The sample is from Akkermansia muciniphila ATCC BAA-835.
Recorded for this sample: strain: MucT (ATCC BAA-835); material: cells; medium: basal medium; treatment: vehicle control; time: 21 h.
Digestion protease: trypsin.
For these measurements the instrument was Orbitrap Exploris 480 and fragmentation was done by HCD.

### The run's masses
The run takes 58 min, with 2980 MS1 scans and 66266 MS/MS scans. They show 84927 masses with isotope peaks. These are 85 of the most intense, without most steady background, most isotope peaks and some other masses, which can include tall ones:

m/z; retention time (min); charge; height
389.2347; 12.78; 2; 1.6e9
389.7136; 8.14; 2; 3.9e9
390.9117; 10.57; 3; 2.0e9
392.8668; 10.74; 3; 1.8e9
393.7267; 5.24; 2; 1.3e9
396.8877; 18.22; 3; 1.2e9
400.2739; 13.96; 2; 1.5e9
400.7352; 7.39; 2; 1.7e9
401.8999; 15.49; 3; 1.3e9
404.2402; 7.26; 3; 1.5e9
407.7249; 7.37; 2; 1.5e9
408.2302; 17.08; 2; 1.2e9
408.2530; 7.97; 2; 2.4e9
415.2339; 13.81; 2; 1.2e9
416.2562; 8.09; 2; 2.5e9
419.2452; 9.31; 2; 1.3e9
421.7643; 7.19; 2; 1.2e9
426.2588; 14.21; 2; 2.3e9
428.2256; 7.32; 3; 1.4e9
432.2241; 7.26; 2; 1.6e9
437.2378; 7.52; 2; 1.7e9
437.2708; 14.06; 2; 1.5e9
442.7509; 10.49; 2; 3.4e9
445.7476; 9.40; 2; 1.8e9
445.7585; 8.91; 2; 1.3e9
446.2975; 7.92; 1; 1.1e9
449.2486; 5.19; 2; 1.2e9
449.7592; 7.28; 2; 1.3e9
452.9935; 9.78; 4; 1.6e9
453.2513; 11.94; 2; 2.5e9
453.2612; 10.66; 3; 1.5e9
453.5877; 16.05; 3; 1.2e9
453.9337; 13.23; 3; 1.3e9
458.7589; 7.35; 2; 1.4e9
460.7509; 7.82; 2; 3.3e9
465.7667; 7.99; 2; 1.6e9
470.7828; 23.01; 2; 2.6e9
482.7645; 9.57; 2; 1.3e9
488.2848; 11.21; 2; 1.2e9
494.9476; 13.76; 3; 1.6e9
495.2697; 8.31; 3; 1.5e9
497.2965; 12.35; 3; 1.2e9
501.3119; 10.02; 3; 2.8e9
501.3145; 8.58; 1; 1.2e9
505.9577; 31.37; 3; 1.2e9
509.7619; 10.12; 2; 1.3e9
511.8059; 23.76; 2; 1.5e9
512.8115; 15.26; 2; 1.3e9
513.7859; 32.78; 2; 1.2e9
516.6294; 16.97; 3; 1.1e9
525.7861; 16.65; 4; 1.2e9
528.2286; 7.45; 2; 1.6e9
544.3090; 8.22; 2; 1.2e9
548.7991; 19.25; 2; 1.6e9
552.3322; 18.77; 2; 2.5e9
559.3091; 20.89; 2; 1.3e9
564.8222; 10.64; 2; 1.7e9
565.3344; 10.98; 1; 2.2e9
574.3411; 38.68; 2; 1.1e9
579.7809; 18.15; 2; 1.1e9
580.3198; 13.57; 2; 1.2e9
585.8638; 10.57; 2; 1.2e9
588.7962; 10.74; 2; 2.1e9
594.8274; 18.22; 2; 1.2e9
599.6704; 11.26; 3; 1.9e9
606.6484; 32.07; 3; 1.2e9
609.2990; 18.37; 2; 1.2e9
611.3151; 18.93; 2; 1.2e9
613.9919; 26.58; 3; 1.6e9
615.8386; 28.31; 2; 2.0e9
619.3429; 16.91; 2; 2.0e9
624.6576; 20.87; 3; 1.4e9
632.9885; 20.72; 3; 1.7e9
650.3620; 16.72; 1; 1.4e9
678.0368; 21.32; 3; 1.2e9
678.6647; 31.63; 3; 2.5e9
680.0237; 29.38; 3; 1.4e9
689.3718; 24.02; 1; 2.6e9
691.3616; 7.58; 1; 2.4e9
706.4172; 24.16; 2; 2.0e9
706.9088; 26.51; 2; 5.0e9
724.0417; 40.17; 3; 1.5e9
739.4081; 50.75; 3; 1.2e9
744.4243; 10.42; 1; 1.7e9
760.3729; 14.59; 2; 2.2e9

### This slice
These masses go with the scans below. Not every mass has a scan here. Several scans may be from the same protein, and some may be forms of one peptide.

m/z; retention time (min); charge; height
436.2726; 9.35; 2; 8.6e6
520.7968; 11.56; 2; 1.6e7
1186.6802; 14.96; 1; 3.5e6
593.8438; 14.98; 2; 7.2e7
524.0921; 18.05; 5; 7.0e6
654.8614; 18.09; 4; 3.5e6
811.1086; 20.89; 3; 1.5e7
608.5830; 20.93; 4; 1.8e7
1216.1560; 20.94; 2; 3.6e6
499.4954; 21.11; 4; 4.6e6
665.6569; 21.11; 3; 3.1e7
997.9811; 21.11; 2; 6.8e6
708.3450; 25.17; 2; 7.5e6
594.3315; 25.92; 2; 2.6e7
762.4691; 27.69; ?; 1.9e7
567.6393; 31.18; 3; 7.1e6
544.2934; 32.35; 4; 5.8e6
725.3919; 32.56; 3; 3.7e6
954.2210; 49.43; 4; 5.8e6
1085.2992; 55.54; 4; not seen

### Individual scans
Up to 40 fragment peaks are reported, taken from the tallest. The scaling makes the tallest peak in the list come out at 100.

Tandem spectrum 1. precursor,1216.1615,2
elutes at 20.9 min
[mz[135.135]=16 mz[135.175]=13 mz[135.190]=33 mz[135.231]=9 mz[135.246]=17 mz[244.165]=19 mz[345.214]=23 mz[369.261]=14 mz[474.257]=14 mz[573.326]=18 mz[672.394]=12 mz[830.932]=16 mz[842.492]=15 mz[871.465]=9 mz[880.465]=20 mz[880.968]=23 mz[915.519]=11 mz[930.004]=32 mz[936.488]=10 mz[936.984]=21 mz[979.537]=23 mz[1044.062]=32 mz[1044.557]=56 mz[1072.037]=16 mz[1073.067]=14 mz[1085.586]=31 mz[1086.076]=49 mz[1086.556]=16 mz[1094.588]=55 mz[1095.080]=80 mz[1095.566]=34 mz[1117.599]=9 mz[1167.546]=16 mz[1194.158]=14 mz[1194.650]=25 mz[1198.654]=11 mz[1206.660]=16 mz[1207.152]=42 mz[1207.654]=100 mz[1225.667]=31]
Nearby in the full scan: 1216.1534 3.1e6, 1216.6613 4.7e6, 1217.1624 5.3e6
Peaks accounted for: 244.165 y2 +PK | 345.214 y3 +T | 474.257 y4 +E | 573.326 y5 +V | 672.394 y6 +V | 915.519 y9 +GSV | 1206.660 y12 +PGH | 369.261 b3 +VLR | 842.492 b7 | 1225.667 b11 | 830.932 b16^2 | 880.465 b17^2 +V | 930.004 b18^2 +V | 979.537 b19^2 +V | 1044.062 b20^2 +E | 1094.588 b21^2 +T | 871.465 b17-H2O^2 | 1085.586 b21-H2O^2 | 1086.076 b21-NH3^2 | 1207.152 precursor-H2O^2 | 1207.654 precursor-NH3^2 | 880.968 b17^2 isotope | 1044.557 b20^2 isotope
Rank 1: VLRPVNYPQGTPGHGSVVVETPK - 90%

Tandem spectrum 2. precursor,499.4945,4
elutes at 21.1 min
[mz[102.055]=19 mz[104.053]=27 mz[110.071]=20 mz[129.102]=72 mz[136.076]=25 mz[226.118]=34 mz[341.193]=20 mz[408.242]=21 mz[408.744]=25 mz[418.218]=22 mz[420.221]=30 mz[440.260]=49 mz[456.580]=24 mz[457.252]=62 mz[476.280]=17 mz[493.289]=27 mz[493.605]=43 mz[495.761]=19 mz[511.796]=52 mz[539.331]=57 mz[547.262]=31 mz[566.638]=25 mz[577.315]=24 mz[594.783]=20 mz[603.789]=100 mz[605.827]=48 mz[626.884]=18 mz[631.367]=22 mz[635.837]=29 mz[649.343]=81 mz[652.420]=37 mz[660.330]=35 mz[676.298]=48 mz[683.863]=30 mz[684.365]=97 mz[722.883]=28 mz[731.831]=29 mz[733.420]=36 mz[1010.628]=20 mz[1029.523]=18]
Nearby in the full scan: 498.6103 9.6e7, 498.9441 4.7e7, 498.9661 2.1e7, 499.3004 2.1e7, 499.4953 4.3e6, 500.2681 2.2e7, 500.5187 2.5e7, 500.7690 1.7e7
Peaks accounted for: 420.221 y4 | 603.789 y11^2 | 660.330 y12^2 +I | 418.218 b4 | 547.262 b5 +E | 676.298 b6 +E | 731.831 b13^2 | 594.783 y11-H2O^2 | 102.055 E immonium
Rank 1: RGGFEEIGSREDELTGSR - 90%

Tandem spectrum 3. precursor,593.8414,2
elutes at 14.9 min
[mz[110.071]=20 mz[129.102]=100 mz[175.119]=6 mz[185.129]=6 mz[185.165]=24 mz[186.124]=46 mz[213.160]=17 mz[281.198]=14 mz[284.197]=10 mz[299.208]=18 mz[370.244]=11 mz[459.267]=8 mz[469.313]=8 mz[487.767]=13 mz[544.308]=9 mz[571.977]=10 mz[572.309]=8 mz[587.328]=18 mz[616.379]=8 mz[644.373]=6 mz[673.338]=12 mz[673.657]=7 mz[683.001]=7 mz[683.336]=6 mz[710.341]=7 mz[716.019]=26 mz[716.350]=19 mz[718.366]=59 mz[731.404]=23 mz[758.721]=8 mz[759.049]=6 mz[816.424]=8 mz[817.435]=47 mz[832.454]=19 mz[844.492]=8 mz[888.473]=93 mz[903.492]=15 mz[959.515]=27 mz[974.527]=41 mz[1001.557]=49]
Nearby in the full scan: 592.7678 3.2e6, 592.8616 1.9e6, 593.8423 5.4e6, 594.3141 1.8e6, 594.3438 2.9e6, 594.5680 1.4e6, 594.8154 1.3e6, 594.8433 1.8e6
Peaks accounted for: 175.119 y1 +R | 459.267 y4 +VQG | 587.328 y5 +Q | 718.366 y6 +M | 817.435 y7 +V | 888.473 y8 +A | 1001.557 y9 +I | 186.124 b2 +GK | 299.208 b3 +I | 370.244 b4 +A | 469.313 b5 +V | 281.198 b3-H2O | 185.129 IA internal | 284.197 IAV internal
Rank 1: GKIAVMQVQGR - 99%
Probably co-isolated: VKDISGLTPTR [z=2] - 644.373 y6 | 731.404 y7 | 844.492 y8 | 959.515 y9

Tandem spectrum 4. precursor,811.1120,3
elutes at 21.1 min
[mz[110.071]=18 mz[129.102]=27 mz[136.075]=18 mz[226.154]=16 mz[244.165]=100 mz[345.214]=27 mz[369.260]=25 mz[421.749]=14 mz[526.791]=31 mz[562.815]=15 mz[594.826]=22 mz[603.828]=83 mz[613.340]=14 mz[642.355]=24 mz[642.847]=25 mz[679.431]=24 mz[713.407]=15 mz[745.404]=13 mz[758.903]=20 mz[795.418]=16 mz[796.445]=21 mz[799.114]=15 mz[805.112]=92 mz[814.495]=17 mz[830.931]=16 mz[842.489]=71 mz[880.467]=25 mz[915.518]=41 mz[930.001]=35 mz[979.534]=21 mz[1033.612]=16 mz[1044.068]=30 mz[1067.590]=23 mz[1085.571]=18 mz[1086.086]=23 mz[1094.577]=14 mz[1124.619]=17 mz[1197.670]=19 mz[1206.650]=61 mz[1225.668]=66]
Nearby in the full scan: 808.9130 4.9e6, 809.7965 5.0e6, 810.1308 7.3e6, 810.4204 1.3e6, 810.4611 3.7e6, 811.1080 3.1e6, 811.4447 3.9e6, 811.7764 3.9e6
The same neutral mass as scan 1, at another charge and at about the same time. The peaks in common include scan 1's b17^2, b18^2, b19^2, b21^2, y2, y3, y9 and y12.
Peaks accounted for: 244.165 y2 +PK | 345.214 y3 +T | 915.518 y9 | 526.791 y10^2 +H | 1206.650 y12 +PG | 603.828 y12^2 | 795.418 y16^2 | 369.260 b3 +VLR | 679.431 b6 +PVN | 842.489 b7 +Y | 421.749 b7^2 | 1067.590 b9 +PQ | 1124.619 b10 +G | 562.815 b10^2 | 1225.668 b11 +T | 613.340 b11^2 | 758.903 b14^2 +PGH | 830.931 b16^2 +GS | 880.467 b17^2 +V | 930.001 b18^2 +V | 979.534 b19^2 +V | 1094.577 b21^2 +ET | 129.102 y1-H2O | 226.154 y2-H2O | 594.826 y12-H2O^2 | 1085.571 b21-H2O^2 | 814.495 a7 | 1197.670 a11 | 805.112 precursor-H2O^3 | 110.071 H immonium | 136.075 Y immonium
Rank 1: VLRPVNYPQGTPGHGSVVVETPK - 99%

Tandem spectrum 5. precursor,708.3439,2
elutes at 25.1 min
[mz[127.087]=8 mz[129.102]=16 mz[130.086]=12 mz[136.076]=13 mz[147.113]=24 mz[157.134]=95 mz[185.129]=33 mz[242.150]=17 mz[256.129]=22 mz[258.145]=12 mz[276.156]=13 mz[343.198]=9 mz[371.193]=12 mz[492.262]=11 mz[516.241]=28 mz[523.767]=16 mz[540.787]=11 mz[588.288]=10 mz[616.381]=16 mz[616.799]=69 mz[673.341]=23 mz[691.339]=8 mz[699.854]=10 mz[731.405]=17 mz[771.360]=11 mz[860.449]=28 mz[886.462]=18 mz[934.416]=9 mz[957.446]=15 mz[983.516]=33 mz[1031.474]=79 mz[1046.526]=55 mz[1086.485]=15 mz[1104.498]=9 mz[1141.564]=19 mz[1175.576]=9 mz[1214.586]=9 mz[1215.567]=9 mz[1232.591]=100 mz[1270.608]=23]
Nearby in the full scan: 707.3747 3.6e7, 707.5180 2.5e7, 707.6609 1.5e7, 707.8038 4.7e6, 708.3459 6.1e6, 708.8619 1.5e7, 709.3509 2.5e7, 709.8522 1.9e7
Peaks accounted for: 886.462 y8 | 983.516 y9 +P | 492.262 y9^2 | 540.787 y10^2 +P | 136.076 Y immonium
Rank 1: YDGPPPLTEVDGR - 80% or none of these - 20%

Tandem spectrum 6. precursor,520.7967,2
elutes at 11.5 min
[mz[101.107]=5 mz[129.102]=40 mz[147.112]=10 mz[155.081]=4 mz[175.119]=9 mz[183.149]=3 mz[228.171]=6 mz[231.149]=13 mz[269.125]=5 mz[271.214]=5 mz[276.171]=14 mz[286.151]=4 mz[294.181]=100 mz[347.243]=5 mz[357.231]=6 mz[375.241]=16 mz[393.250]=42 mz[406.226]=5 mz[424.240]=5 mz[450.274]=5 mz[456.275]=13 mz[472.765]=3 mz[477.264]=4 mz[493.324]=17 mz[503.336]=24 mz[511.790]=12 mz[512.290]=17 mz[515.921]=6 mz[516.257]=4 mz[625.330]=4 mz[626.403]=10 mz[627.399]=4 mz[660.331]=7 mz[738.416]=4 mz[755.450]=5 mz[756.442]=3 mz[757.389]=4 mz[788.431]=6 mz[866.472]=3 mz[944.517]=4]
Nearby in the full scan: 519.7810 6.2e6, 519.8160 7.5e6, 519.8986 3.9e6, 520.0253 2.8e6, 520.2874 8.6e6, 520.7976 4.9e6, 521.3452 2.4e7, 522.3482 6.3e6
Peaks accounted for: 175.119 y1 +R | 626.403 y5 | 755.450 y6 +E | 456.275 y7^2 +R | 286.151 b2 +ER | 625.330 b5 +EPI | 738.416 b6 +L | 866.472 b7 +Q | 269.125 b2-NH3 | 511.790 precursor-H2O^2
Rank 1: EREPILQR - 85% or EREPIIQR - 10%

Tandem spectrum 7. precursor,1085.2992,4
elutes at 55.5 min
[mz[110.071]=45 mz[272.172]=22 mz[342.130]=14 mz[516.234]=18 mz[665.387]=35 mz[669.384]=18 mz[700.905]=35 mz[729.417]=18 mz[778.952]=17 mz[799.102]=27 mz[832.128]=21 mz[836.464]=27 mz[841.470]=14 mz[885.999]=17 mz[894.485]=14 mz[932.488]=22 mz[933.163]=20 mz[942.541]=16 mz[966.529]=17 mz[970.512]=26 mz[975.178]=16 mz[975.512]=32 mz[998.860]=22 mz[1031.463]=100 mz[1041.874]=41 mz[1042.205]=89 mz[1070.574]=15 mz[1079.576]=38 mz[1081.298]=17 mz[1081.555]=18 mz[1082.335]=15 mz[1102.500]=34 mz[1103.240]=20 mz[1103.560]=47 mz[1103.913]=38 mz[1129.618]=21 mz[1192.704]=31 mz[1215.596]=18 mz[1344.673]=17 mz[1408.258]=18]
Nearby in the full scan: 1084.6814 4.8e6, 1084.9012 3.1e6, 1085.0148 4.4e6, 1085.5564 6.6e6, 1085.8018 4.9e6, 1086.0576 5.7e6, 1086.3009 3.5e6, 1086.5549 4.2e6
Peaks accounted for: 272.172 y2 +PR | 1031.463 y8 | 516.234 y8^2 | 1102.500 y9 +A | 1215.596 y10 +L | 966.529 b9 | 1192.704 b11 +LL | 665.387 b12^2 +H | 700.905 b13^2 +A | 729.417 b14^2 +G | 778.952 b15^2 +V | 836.464 b16^2 +D | 885.999 b17^2 +V | 942.541 b18^2 +I | 1129.618 b22^2 | 799.102 b23^3 +H | 832.128 b24^3 +V | 932.488 b26^3 +WD | 975.178 b27^3 +Q | 998.860 b28^3 +A | 1041.874 b29^3 +E | 1079.576 b30^3 +L | 1103.240 b31^3 +A | 110.071 H immonium | 975.512 b27^3 isotope | 1042.205 b29^3 isotope
Rank 1: GITPRLAQELLHAGVDVITTGDHVWDQAELAPWMESEPR - 99%

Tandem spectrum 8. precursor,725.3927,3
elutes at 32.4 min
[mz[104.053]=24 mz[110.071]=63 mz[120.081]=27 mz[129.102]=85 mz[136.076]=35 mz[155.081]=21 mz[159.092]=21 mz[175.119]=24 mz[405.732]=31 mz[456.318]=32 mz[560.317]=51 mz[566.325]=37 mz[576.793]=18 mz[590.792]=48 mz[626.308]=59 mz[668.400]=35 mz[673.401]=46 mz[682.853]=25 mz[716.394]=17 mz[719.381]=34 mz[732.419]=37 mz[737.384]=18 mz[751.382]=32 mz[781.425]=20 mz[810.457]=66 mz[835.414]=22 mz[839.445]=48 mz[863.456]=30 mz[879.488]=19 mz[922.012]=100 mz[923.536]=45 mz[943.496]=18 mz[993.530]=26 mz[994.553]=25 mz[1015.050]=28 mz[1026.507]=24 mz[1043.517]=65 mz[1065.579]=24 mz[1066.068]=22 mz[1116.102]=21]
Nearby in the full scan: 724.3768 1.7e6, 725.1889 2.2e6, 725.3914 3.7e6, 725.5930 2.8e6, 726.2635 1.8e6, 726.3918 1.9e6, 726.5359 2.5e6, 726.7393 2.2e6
Peaks accounted for: 175.119 y1 +R | 560.317 y5 | 673.401 y6 +I | 810.457 y7 +H | 405.732 y7^2 | 923.536 y8 +L | 566.325 y10^2 +HA | 781.425 b7 | 1043.517 b9 +FD | 590.792 b10^2 +H | 626.308 b11^2 +A | 682.853 b12^2 +L | 751.382 b13^2 +H | 719.381 precursor-H2O^3 | 110.071 H immonium | 120.081 F immonium
Rank 1: EIGIRPDFDHALHILNTGR - 90%
Probably co-isolated: KITIPDPNNIGPMTTWPPRKPGAIYMGGFRAPK [z=5] - 456.318 b4 | 668.400 b6 | 732.419 y7 | 863.456 y8

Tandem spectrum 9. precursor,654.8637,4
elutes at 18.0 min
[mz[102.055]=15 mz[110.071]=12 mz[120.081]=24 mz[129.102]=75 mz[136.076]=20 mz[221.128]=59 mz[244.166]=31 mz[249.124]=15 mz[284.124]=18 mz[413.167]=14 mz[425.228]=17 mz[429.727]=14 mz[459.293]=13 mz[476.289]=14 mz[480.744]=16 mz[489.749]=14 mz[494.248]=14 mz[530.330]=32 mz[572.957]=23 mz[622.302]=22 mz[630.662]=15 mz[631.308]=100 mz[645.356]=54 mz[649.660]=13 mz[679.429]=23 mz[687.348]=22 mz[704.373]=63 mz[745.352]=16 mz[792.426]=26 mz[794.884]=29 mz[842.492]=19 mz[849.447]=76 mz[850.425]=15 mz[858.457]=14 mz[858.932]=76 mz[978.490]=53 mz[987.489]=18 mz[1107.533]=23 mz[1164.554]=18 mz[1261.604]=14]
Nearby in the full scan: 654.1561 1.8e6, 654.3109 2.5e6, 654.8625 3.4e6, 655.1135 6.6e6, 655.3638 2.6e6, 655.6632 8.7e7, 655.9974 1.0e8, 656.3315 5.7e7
Compared with scan 4, this peptide measures about 185.11 Da heavier. Recurring here: that scan's b6 and b7. Moved by the same mass: that scan's y3 to 530.330 (y5 here).
Peaks accounted for: 530.330 y5 | 679.429 b6 | 842.492 b7 +Y | 129.102 y1-H2O | 102.055 E immonium | 110.071 H immonium | 136.076 Y immonium
Rank 1: VLRPVNYPQGTPGHGSVVVETPKGK - 60% or none of these - 40%
Probably co-isolated: TFKVNNPGEEGFDASKPK [z=3] - 244.166 y2 | 249.124 b2 | 459.293 y4 | 476.289 b4 | 645.356 y6 | 704.373 b6 | 792.426 y7 | 849.447 y8 | 978.490 y9 | 987.489 b9 | 1107.533 y10 | 1164.554 y11 | 1261.604 y12

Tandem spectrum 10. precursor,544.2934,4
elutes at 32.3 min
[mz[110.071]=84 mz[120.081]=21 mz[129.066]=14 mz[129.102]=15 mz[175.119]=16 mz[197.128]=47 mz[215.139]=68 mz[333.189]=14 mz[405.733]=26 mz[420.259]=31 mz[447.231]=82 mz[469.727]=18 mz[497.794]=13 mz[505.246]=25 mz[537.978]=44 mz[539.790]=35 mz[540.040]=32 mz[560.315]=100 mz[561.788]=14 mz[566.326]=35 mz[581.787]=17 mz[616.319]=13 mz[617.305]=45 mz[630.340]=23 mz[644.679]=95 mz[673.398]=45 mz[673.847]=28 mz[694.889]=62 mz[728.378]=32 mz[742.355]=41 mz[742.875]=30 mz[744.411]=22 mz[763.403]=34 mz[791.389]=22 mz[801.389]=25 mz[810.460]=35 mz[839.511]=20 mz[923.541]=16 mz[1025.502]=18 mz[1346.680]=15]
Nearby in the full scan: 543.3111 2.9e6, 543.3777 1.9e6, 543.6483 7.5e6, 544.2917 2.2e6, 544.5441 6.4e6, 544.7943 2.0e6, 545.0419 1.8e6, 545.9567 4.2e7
Same neutral mass as scan 8, in a different charge state and at about the same time. Recurring here: scan 8's y1, y5, y6, y7, y7^2, y8 and y10^2.
Peaks accounted for: 175.119 y1 +R | 333.189 y3 +TG | 447.231 y4 +N | 560.315 y5 +L | 673.398 y6 +I | 810.460 y7 +H | 405.733 y7^2 | 923.541 y8 +L | 497.794 y9^2 +A | 566.326 y10^2 +H | 644.679 y17^3 | 763.403 b7-H2O | 1025.502 b9-H2O | 581.787 b10-H2O^2 | 617.305 b11-H2O^2 | 1346.680 b12-H2O | 673.847 b12-H2O^2 | 742.875 b13-NH3^2 | 215.139 a2 | 539.790 precursor-H2O^4 | 540.040 precursor-NH3^4 | 110.071 H immonium | 120.081 F immonium
Rank 1: EIGIRPDFDHALHILNTGR - 99%

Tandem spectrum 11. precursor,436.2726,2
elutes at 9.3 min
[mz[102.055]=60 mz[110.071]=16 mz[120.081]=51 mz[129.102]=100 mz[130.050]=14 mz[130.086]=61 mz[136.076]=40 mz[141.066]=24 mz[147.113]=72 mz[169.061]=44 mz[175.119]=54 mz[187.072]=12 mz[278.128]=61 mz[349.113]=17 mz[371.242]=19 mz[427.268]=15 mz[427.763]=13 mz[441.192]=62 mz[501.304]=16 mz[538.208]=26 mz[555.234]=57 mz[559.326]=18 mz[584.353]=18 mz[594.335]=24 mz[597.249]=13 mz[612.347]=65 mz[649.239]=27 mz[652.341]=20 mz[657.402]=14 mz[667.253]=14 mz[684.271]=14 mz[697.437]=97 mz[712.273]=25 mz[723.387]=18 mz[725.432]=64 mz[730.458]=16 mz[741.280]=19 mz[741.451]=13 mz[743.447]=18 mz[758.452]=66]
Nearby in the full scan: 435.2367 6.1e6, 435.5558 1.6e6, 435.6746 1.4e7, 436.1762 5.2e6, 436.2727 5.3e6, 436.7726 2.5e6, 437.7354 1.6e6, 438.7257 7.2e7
Peaks accounted for: 147.113 y1 +K | 501.304 y5 | 657.402 y6 +R | 758.452 y7 +T | 371.242 b3 +ITR | 612.347 b6 +PGS | 725.432 b7 +L | 129.102 y1-H2O | 130.086 y1-NH3 | 594.335 b6-H2O | 584.353 a6 | 697.437 a7 | 427.268 precursor-H2O^2 | 427.763 precursor-NH3^2
Rank 1: ITRPGSLK - 99%

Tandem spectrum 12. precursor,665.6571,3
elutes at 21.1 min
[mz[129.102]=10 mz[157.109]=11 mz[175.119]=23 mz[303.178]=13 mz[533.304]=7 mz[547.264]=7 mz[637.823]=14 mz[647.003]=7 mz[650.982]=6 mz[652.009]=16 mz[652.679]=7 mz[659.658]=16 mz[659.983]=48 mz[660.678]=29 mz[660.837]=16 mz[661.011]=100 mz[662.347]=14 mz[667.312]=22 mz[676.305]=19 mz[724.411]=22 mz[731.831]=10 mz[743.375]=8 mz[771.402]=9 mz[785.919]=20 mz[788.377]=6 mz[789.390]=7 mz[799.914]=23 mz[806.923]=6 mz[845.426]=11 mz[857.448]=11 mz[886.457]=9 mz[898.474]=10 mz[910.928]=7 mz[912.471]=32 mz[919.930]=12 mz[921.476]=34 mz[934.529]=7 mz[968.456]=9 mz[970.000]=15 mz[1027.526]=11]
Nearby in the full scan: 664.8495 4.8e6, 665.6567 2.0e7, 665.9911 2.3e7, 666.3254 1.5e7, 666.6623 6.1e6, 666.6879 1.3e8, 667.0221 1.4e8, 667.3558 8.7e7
Same neutral mass as scan 2, in a different charge state and at about the same time. Shared peaks include scan 2's b5, b6 and b13^2.
Peaks accounted for: 175.119 y1 +R | 533.304 y5 | 662.347 y6 +E | 919.930 y17^2 | 547.264 b5 | 676.305 b6 +E | 789.390 b7 +I | 667.312 b12^2 | 731.831 b13^2 +E | 788.377 b14^2 +L | 910.928 b17^2 +TGS | 157.109 y1-H2O | 659.658 precursor-H2O^3 | 659.983 precursor-NH3^3
Rank 1: RGGFEEIGSREDELTGSR - 90%

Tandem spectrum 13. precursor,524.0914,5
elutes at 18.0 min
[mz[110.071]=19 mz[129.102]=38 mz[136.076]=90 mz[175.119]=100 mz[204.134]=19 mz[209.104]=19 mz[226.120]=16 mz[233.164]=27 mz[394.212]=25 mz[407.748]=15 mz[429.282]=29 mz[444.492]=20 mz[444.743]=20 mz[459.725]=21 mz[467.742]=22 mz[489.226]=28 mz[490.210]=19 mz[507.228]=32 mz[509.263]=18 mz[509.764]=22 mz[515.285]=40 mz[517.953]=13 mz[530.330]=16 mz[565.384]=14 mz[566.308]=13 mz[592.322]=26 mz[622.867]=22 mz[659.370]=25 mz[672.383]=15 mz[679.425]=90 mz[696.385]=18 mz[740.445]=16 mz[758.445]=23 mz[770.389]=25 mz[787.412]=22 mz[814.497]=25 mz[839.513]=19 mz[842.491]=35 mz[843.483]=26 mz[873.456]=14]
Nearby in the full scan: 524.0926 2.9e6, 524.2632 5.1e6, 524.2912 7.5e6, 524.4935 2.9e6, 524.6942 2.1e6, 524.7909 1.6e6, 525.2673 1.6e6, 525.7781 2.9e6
Relative to scan 4, the neutral mass is about 185.11 Da heavier. The peaks in common include scan 4's b6 and b7. Shifted by that mass, divided by the ion's charge: that scan's y2 to 429.282 (y4 here), y3 to 530.330 (y5 here), y12^2 to 696.385 (y14^2 here).
Peaks accounted for: 204.134 y2 +GK | 429.282 y4 +PK | 530.330 y5 +T | 659.370 y6 +E | 758.445 y7 +V | 696.385 y14^2 | 592.322 y18^3 | 565.384 b5 | 679.425 b6 +N | 842.491 b7 +Y | 787.412 b15^2 | 129.102 y1-H2O | 740.445 y7-H2O | 839.513 y8-H2O | 814.497 a7 | 226.120 PQ internal | 110.071 H immonium | 136.076 Y immonium
Rank 1: VLRPVNYPQGTPGHGSVVVETPKGK - 90%

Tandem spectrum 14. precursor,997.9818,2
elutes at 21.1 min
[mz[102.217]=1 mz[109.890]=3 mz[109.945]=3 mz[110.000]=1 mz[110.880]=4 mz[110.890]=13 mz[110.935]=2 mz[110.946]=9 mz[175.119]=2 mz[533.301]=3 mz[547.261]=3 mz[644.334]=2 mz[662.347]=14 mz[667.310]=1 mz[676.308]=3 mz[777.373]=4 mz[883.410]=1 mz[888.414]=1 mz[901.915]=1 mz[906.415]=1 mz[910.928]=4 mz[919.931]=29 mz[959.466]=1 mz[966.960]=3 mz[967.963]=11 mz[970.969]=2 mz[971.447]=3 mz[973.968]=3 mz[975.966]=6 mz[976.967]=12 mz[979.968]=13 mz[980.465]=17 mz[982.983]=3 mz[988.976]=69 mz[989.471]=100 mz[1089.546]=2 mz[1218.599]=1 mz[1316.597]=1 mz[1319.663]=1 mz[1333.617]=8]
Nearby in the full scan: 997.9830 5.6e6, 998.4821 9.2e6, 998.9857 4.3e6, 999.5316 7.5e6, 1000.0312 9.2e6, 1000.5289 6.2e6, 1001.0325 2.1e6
Same neutral mass as scan 12, in a different charge state and at about the same time. Recurring here: scan 12's b5, b6, b12^2, b17^2, y1, y5, y6 and y17^2.
Peaks accounted for: 175.119 y1 +R | 533.301 y5 | 662.347 y6 +E | 777.373 y7 +D | 906.415 y8 +E | 1319.663 y12 | 919.931 y17^2 | 547.261 b5 | 676.308 b6 +E | 1089.546 b10 | 1218.599 b11 +E | 1333.617 b12 +D | 667.310 b12^2 | 910.928 b17^2 | 644.334 y6-H2O | 888.414 y8-H2O | 1316.597 b12-NH3 | 901.915 b17-H2O^2 | 988.976 precursor-H2O^2 | 989.471 precursor-NH3^2
Rank 1: RGGFEEIGSREDELTGSR - 90%

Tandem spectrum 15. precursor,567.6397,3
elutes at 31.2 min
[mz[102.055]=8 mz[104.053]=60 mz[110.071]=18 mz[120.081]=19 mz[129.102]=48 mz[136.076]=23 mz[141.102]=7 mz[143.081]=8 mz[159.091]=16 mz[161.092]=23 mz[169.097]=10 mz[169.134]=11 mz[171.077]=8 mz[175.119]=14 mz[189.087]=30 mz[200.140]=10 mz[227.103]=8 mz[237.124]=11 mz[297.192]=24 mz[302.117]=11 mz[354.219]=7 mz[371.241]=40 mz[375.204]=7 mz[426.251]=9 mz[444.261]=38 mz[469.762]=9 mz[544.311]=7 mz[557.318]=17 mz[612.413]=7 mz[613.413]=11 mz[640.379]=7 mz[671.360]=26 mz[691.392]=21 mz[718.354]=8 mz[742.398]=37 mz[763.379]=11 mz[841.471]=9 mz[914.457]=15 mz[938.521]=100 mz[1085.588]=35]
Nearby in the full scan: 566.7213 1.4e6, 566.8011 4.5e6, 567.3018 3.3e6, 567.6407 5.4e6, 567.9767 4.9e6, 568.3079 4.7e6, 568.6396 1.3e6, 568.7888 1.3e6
Peaks accounted for: 175.119 y1 +R | 371.241 y3 +PV | 557.318 y4 +W | 671.360 y5 +N | 742.398 y6 +A | 841.471 y7 +V | 938.521 y8 +P | 469.762 y8^2 | 1085.588 y9 +F | 691.392 y12^2 +PAK | 189.087 b2 +TS | 763.379 b7 | 354.219 y3-NH3 | 171.077 b2-H2O | 302.117 b3-H2O | 161.092 a2 | 141.102 PA-CO internal | 169.097 PA internal | 200.140 AK internal | 297.192 PAK internal | 444.261 PAKF internal | 640.379 PAKFPV internal | 104.053 M immonium | 120.081 F immonium | 159.091 W immonium
Rank 1: TSMPAKFPVANWPVR - 99%

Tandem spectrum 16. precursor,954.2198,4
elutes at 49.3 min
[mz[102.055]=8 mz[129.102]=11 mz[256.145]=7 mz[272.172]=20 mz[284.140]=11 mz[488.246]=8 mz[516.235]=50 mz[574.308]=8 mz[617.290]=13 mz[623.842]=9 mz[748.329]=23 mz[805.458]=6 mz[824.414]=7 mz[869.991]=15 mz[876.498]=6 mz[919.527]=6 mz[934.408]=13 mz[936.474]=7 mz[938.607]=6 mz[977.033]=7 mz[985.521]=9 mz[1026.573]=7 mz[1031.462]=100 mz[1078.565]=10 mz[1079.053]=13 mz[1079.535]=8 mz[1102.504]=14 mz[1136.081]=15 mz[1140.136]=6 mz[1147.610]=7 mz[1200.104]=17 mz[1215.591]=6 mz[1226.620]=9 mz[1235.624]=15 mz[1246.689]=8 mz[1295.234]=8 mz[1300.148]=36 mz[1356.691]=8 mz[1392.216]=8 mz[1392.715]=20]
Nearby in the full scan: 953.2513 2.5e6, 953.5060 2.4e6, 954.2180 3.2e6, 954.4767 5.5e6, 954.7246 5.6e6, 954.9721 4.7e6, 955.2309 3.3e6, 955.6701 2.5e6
Against scan 7, this peptide measures about 524.32 Da lighter. Recurring here: scan 7's y2, y8, y8^2, y9 and y10. Shifted by that mass, divided by the ion's charge: that scan's b16^2 to 574.308 (b11^2 here), b17^2 to 623.842 (b12^2 here).
Peaks accounted for: 272.172 y2 +PR | 488.246 y4 +SE | 617.290 y5 +E | 748.329 y6 +M | 934.408 y7 +W | 1031.462 y8 +P | 516.235 y8^2 | 1102.504 y9 +A | 1215.591 y10 +L | 805.458 b7 | 876.498 b8 +A | 1147.610 b11 +GVD | 574.308 b11^2 | 1246.689 b12 +V | 623.842 b12^2 | 985.521 b19^2 | 1078.565 b20^2 +W | 1136.081 b21^2 +D | 1200.104 b22^2 +Q | 1235.624 b23^2 +A | 1300.148 b24^2 +E | 1356.691 b25^2 +L | 1392.216 b26^2 +A | 1226.620 b23-H2O^2 | 256.145 PW-CO internal | 284.140 PW internal | 102.055 E immonium | 1392.715 b26^2 isotope
Rank 1: LAQELLHAGVDVITTGDHVWDQAELAPWMESEPR - 99%

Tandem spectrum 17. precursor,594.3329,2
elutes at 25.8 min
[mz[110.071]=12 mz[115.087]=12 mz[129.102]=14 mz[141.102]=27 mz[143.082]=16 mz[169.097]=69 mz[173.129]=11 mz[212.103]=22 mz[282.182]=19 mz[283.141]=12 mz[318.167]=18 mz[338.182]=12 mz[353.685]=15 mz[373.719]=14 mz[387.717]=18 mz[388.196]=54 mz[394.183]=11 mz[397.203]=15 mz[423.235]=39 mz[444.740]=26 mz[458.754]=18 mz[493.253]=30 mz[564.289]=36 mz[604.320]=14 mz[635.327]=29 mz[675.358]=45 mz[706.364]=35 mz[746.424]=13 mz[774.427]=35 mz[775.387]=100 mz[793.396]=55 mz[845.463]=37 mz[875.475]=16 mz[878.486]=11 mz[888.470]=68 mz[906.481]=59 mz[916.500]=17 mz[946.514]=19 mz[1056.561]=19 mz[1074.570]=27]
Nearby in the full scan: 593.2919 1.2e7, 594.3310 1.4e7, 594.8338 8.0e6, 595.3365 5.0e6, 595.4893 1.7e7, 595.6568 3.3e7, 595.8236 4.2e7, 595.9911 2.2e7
Peaks accounted for: 845.463 y8 | 423.235 y8^2 | 212.103 b3-H2O
Rank 1: TGALWAVSGGLR - 55% or none of these - 45%

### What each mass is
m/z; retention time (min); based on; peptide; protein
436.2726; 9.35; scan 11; ITRPGSLK; Diacylglycerol kinase catalytic region (B2UM19)
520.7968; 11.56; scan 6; EREPILQR; Metallophosphoesterase (B2ULC8)
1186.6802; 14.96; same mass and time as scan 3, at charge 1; GKIAVMQVQGR; Metallophosphoesterase (B2ULC8)
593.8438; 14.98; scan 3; GKIAVMQVQGR; Metallophosphoesterase (B2ULC8)
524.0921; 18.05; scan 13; VLRPVNYPQGTPGHGSVVVETPKGK; Metallophosphoesterase (B2ULC8)
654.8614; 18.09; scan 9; VLRPVNYPQGTPGHGSVVVETPKGK (uncertain); Metallophosphoesterase (B2ULC8), if the peptide is right
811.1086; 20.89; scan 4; VLRPVNYPQGTPGHGSVVVETPK; Metallophosphoesterase (B2ULC8)
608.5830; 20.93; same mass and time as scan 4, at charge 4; VLRPVNYPQGTPGHGSVVVETPK; Metallophosphoesterase (B2ULC8)
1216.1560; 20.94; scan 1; VLRPVNYPQGTPGHGSVVVETPK; Metallophosphoesterase (B2ULC8)
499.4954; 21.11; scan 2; RGGFEEIGSREDELTGSR; GCN5-related N-acetyltransferase (B2UNT7)
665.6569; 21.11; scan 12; RGGFEEIGSREDELTGSR; GCN5-related N-acetyltransferase (B2UNT7)
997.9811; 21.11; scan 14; RGGFEEIGSREDELTGSR; GCN5-related N-acetyltransferase (B2UNT7)
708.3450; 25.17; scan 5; YDGPPPLTEVDGR (uncertain); Uncharacterized protein (B2UL90), if the peptide is right
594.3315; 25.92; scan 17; TGALWAVSGGLR (uncertain); Uncharacterized protein (B2UL90), if the peptide is right
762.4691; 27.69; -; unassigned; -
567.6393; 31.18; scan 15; TSMPAKFPVANWPVR; Metallophosphoesterase (B2ULC8)
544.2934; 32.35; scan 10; EIGIRPDFDHALHILNTGR; Diacylglycerol kinase catalytic region (B2UM19)
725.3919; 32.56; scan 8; EIGIRPDFDHALHILNTGR; Diacylglycerol kinase catalytic region (B2UM19)
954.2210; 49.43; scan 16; LAQELLHAGVDVITTGDHVWDQAELAPWMESEPR; Metallophosphoesterase (B2ULC8)
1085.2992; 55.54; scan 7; GITPRLAQELLHAGVDVITTGDHVWDQAELAPWMESEPR; Metallophosphoesterase (B2ULC8)

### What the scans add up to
- Scans 1, 3, 4, 6, 7, 13, 15 and 16: 7 peptides of Metallophosphoesterase (Amuc_0072, B2ULC8). These scans cover residues 47-119, 213-220 and 223-237 of its 267 residues. Scan 9 may belong here too.
- Scans 8, 10 and 11: 2 peptides of Diacylglycerol kinase catalytic region (Amuc_1643, B2UM19). These scans cover residues 93-111 and 274-281 of its 285 residues.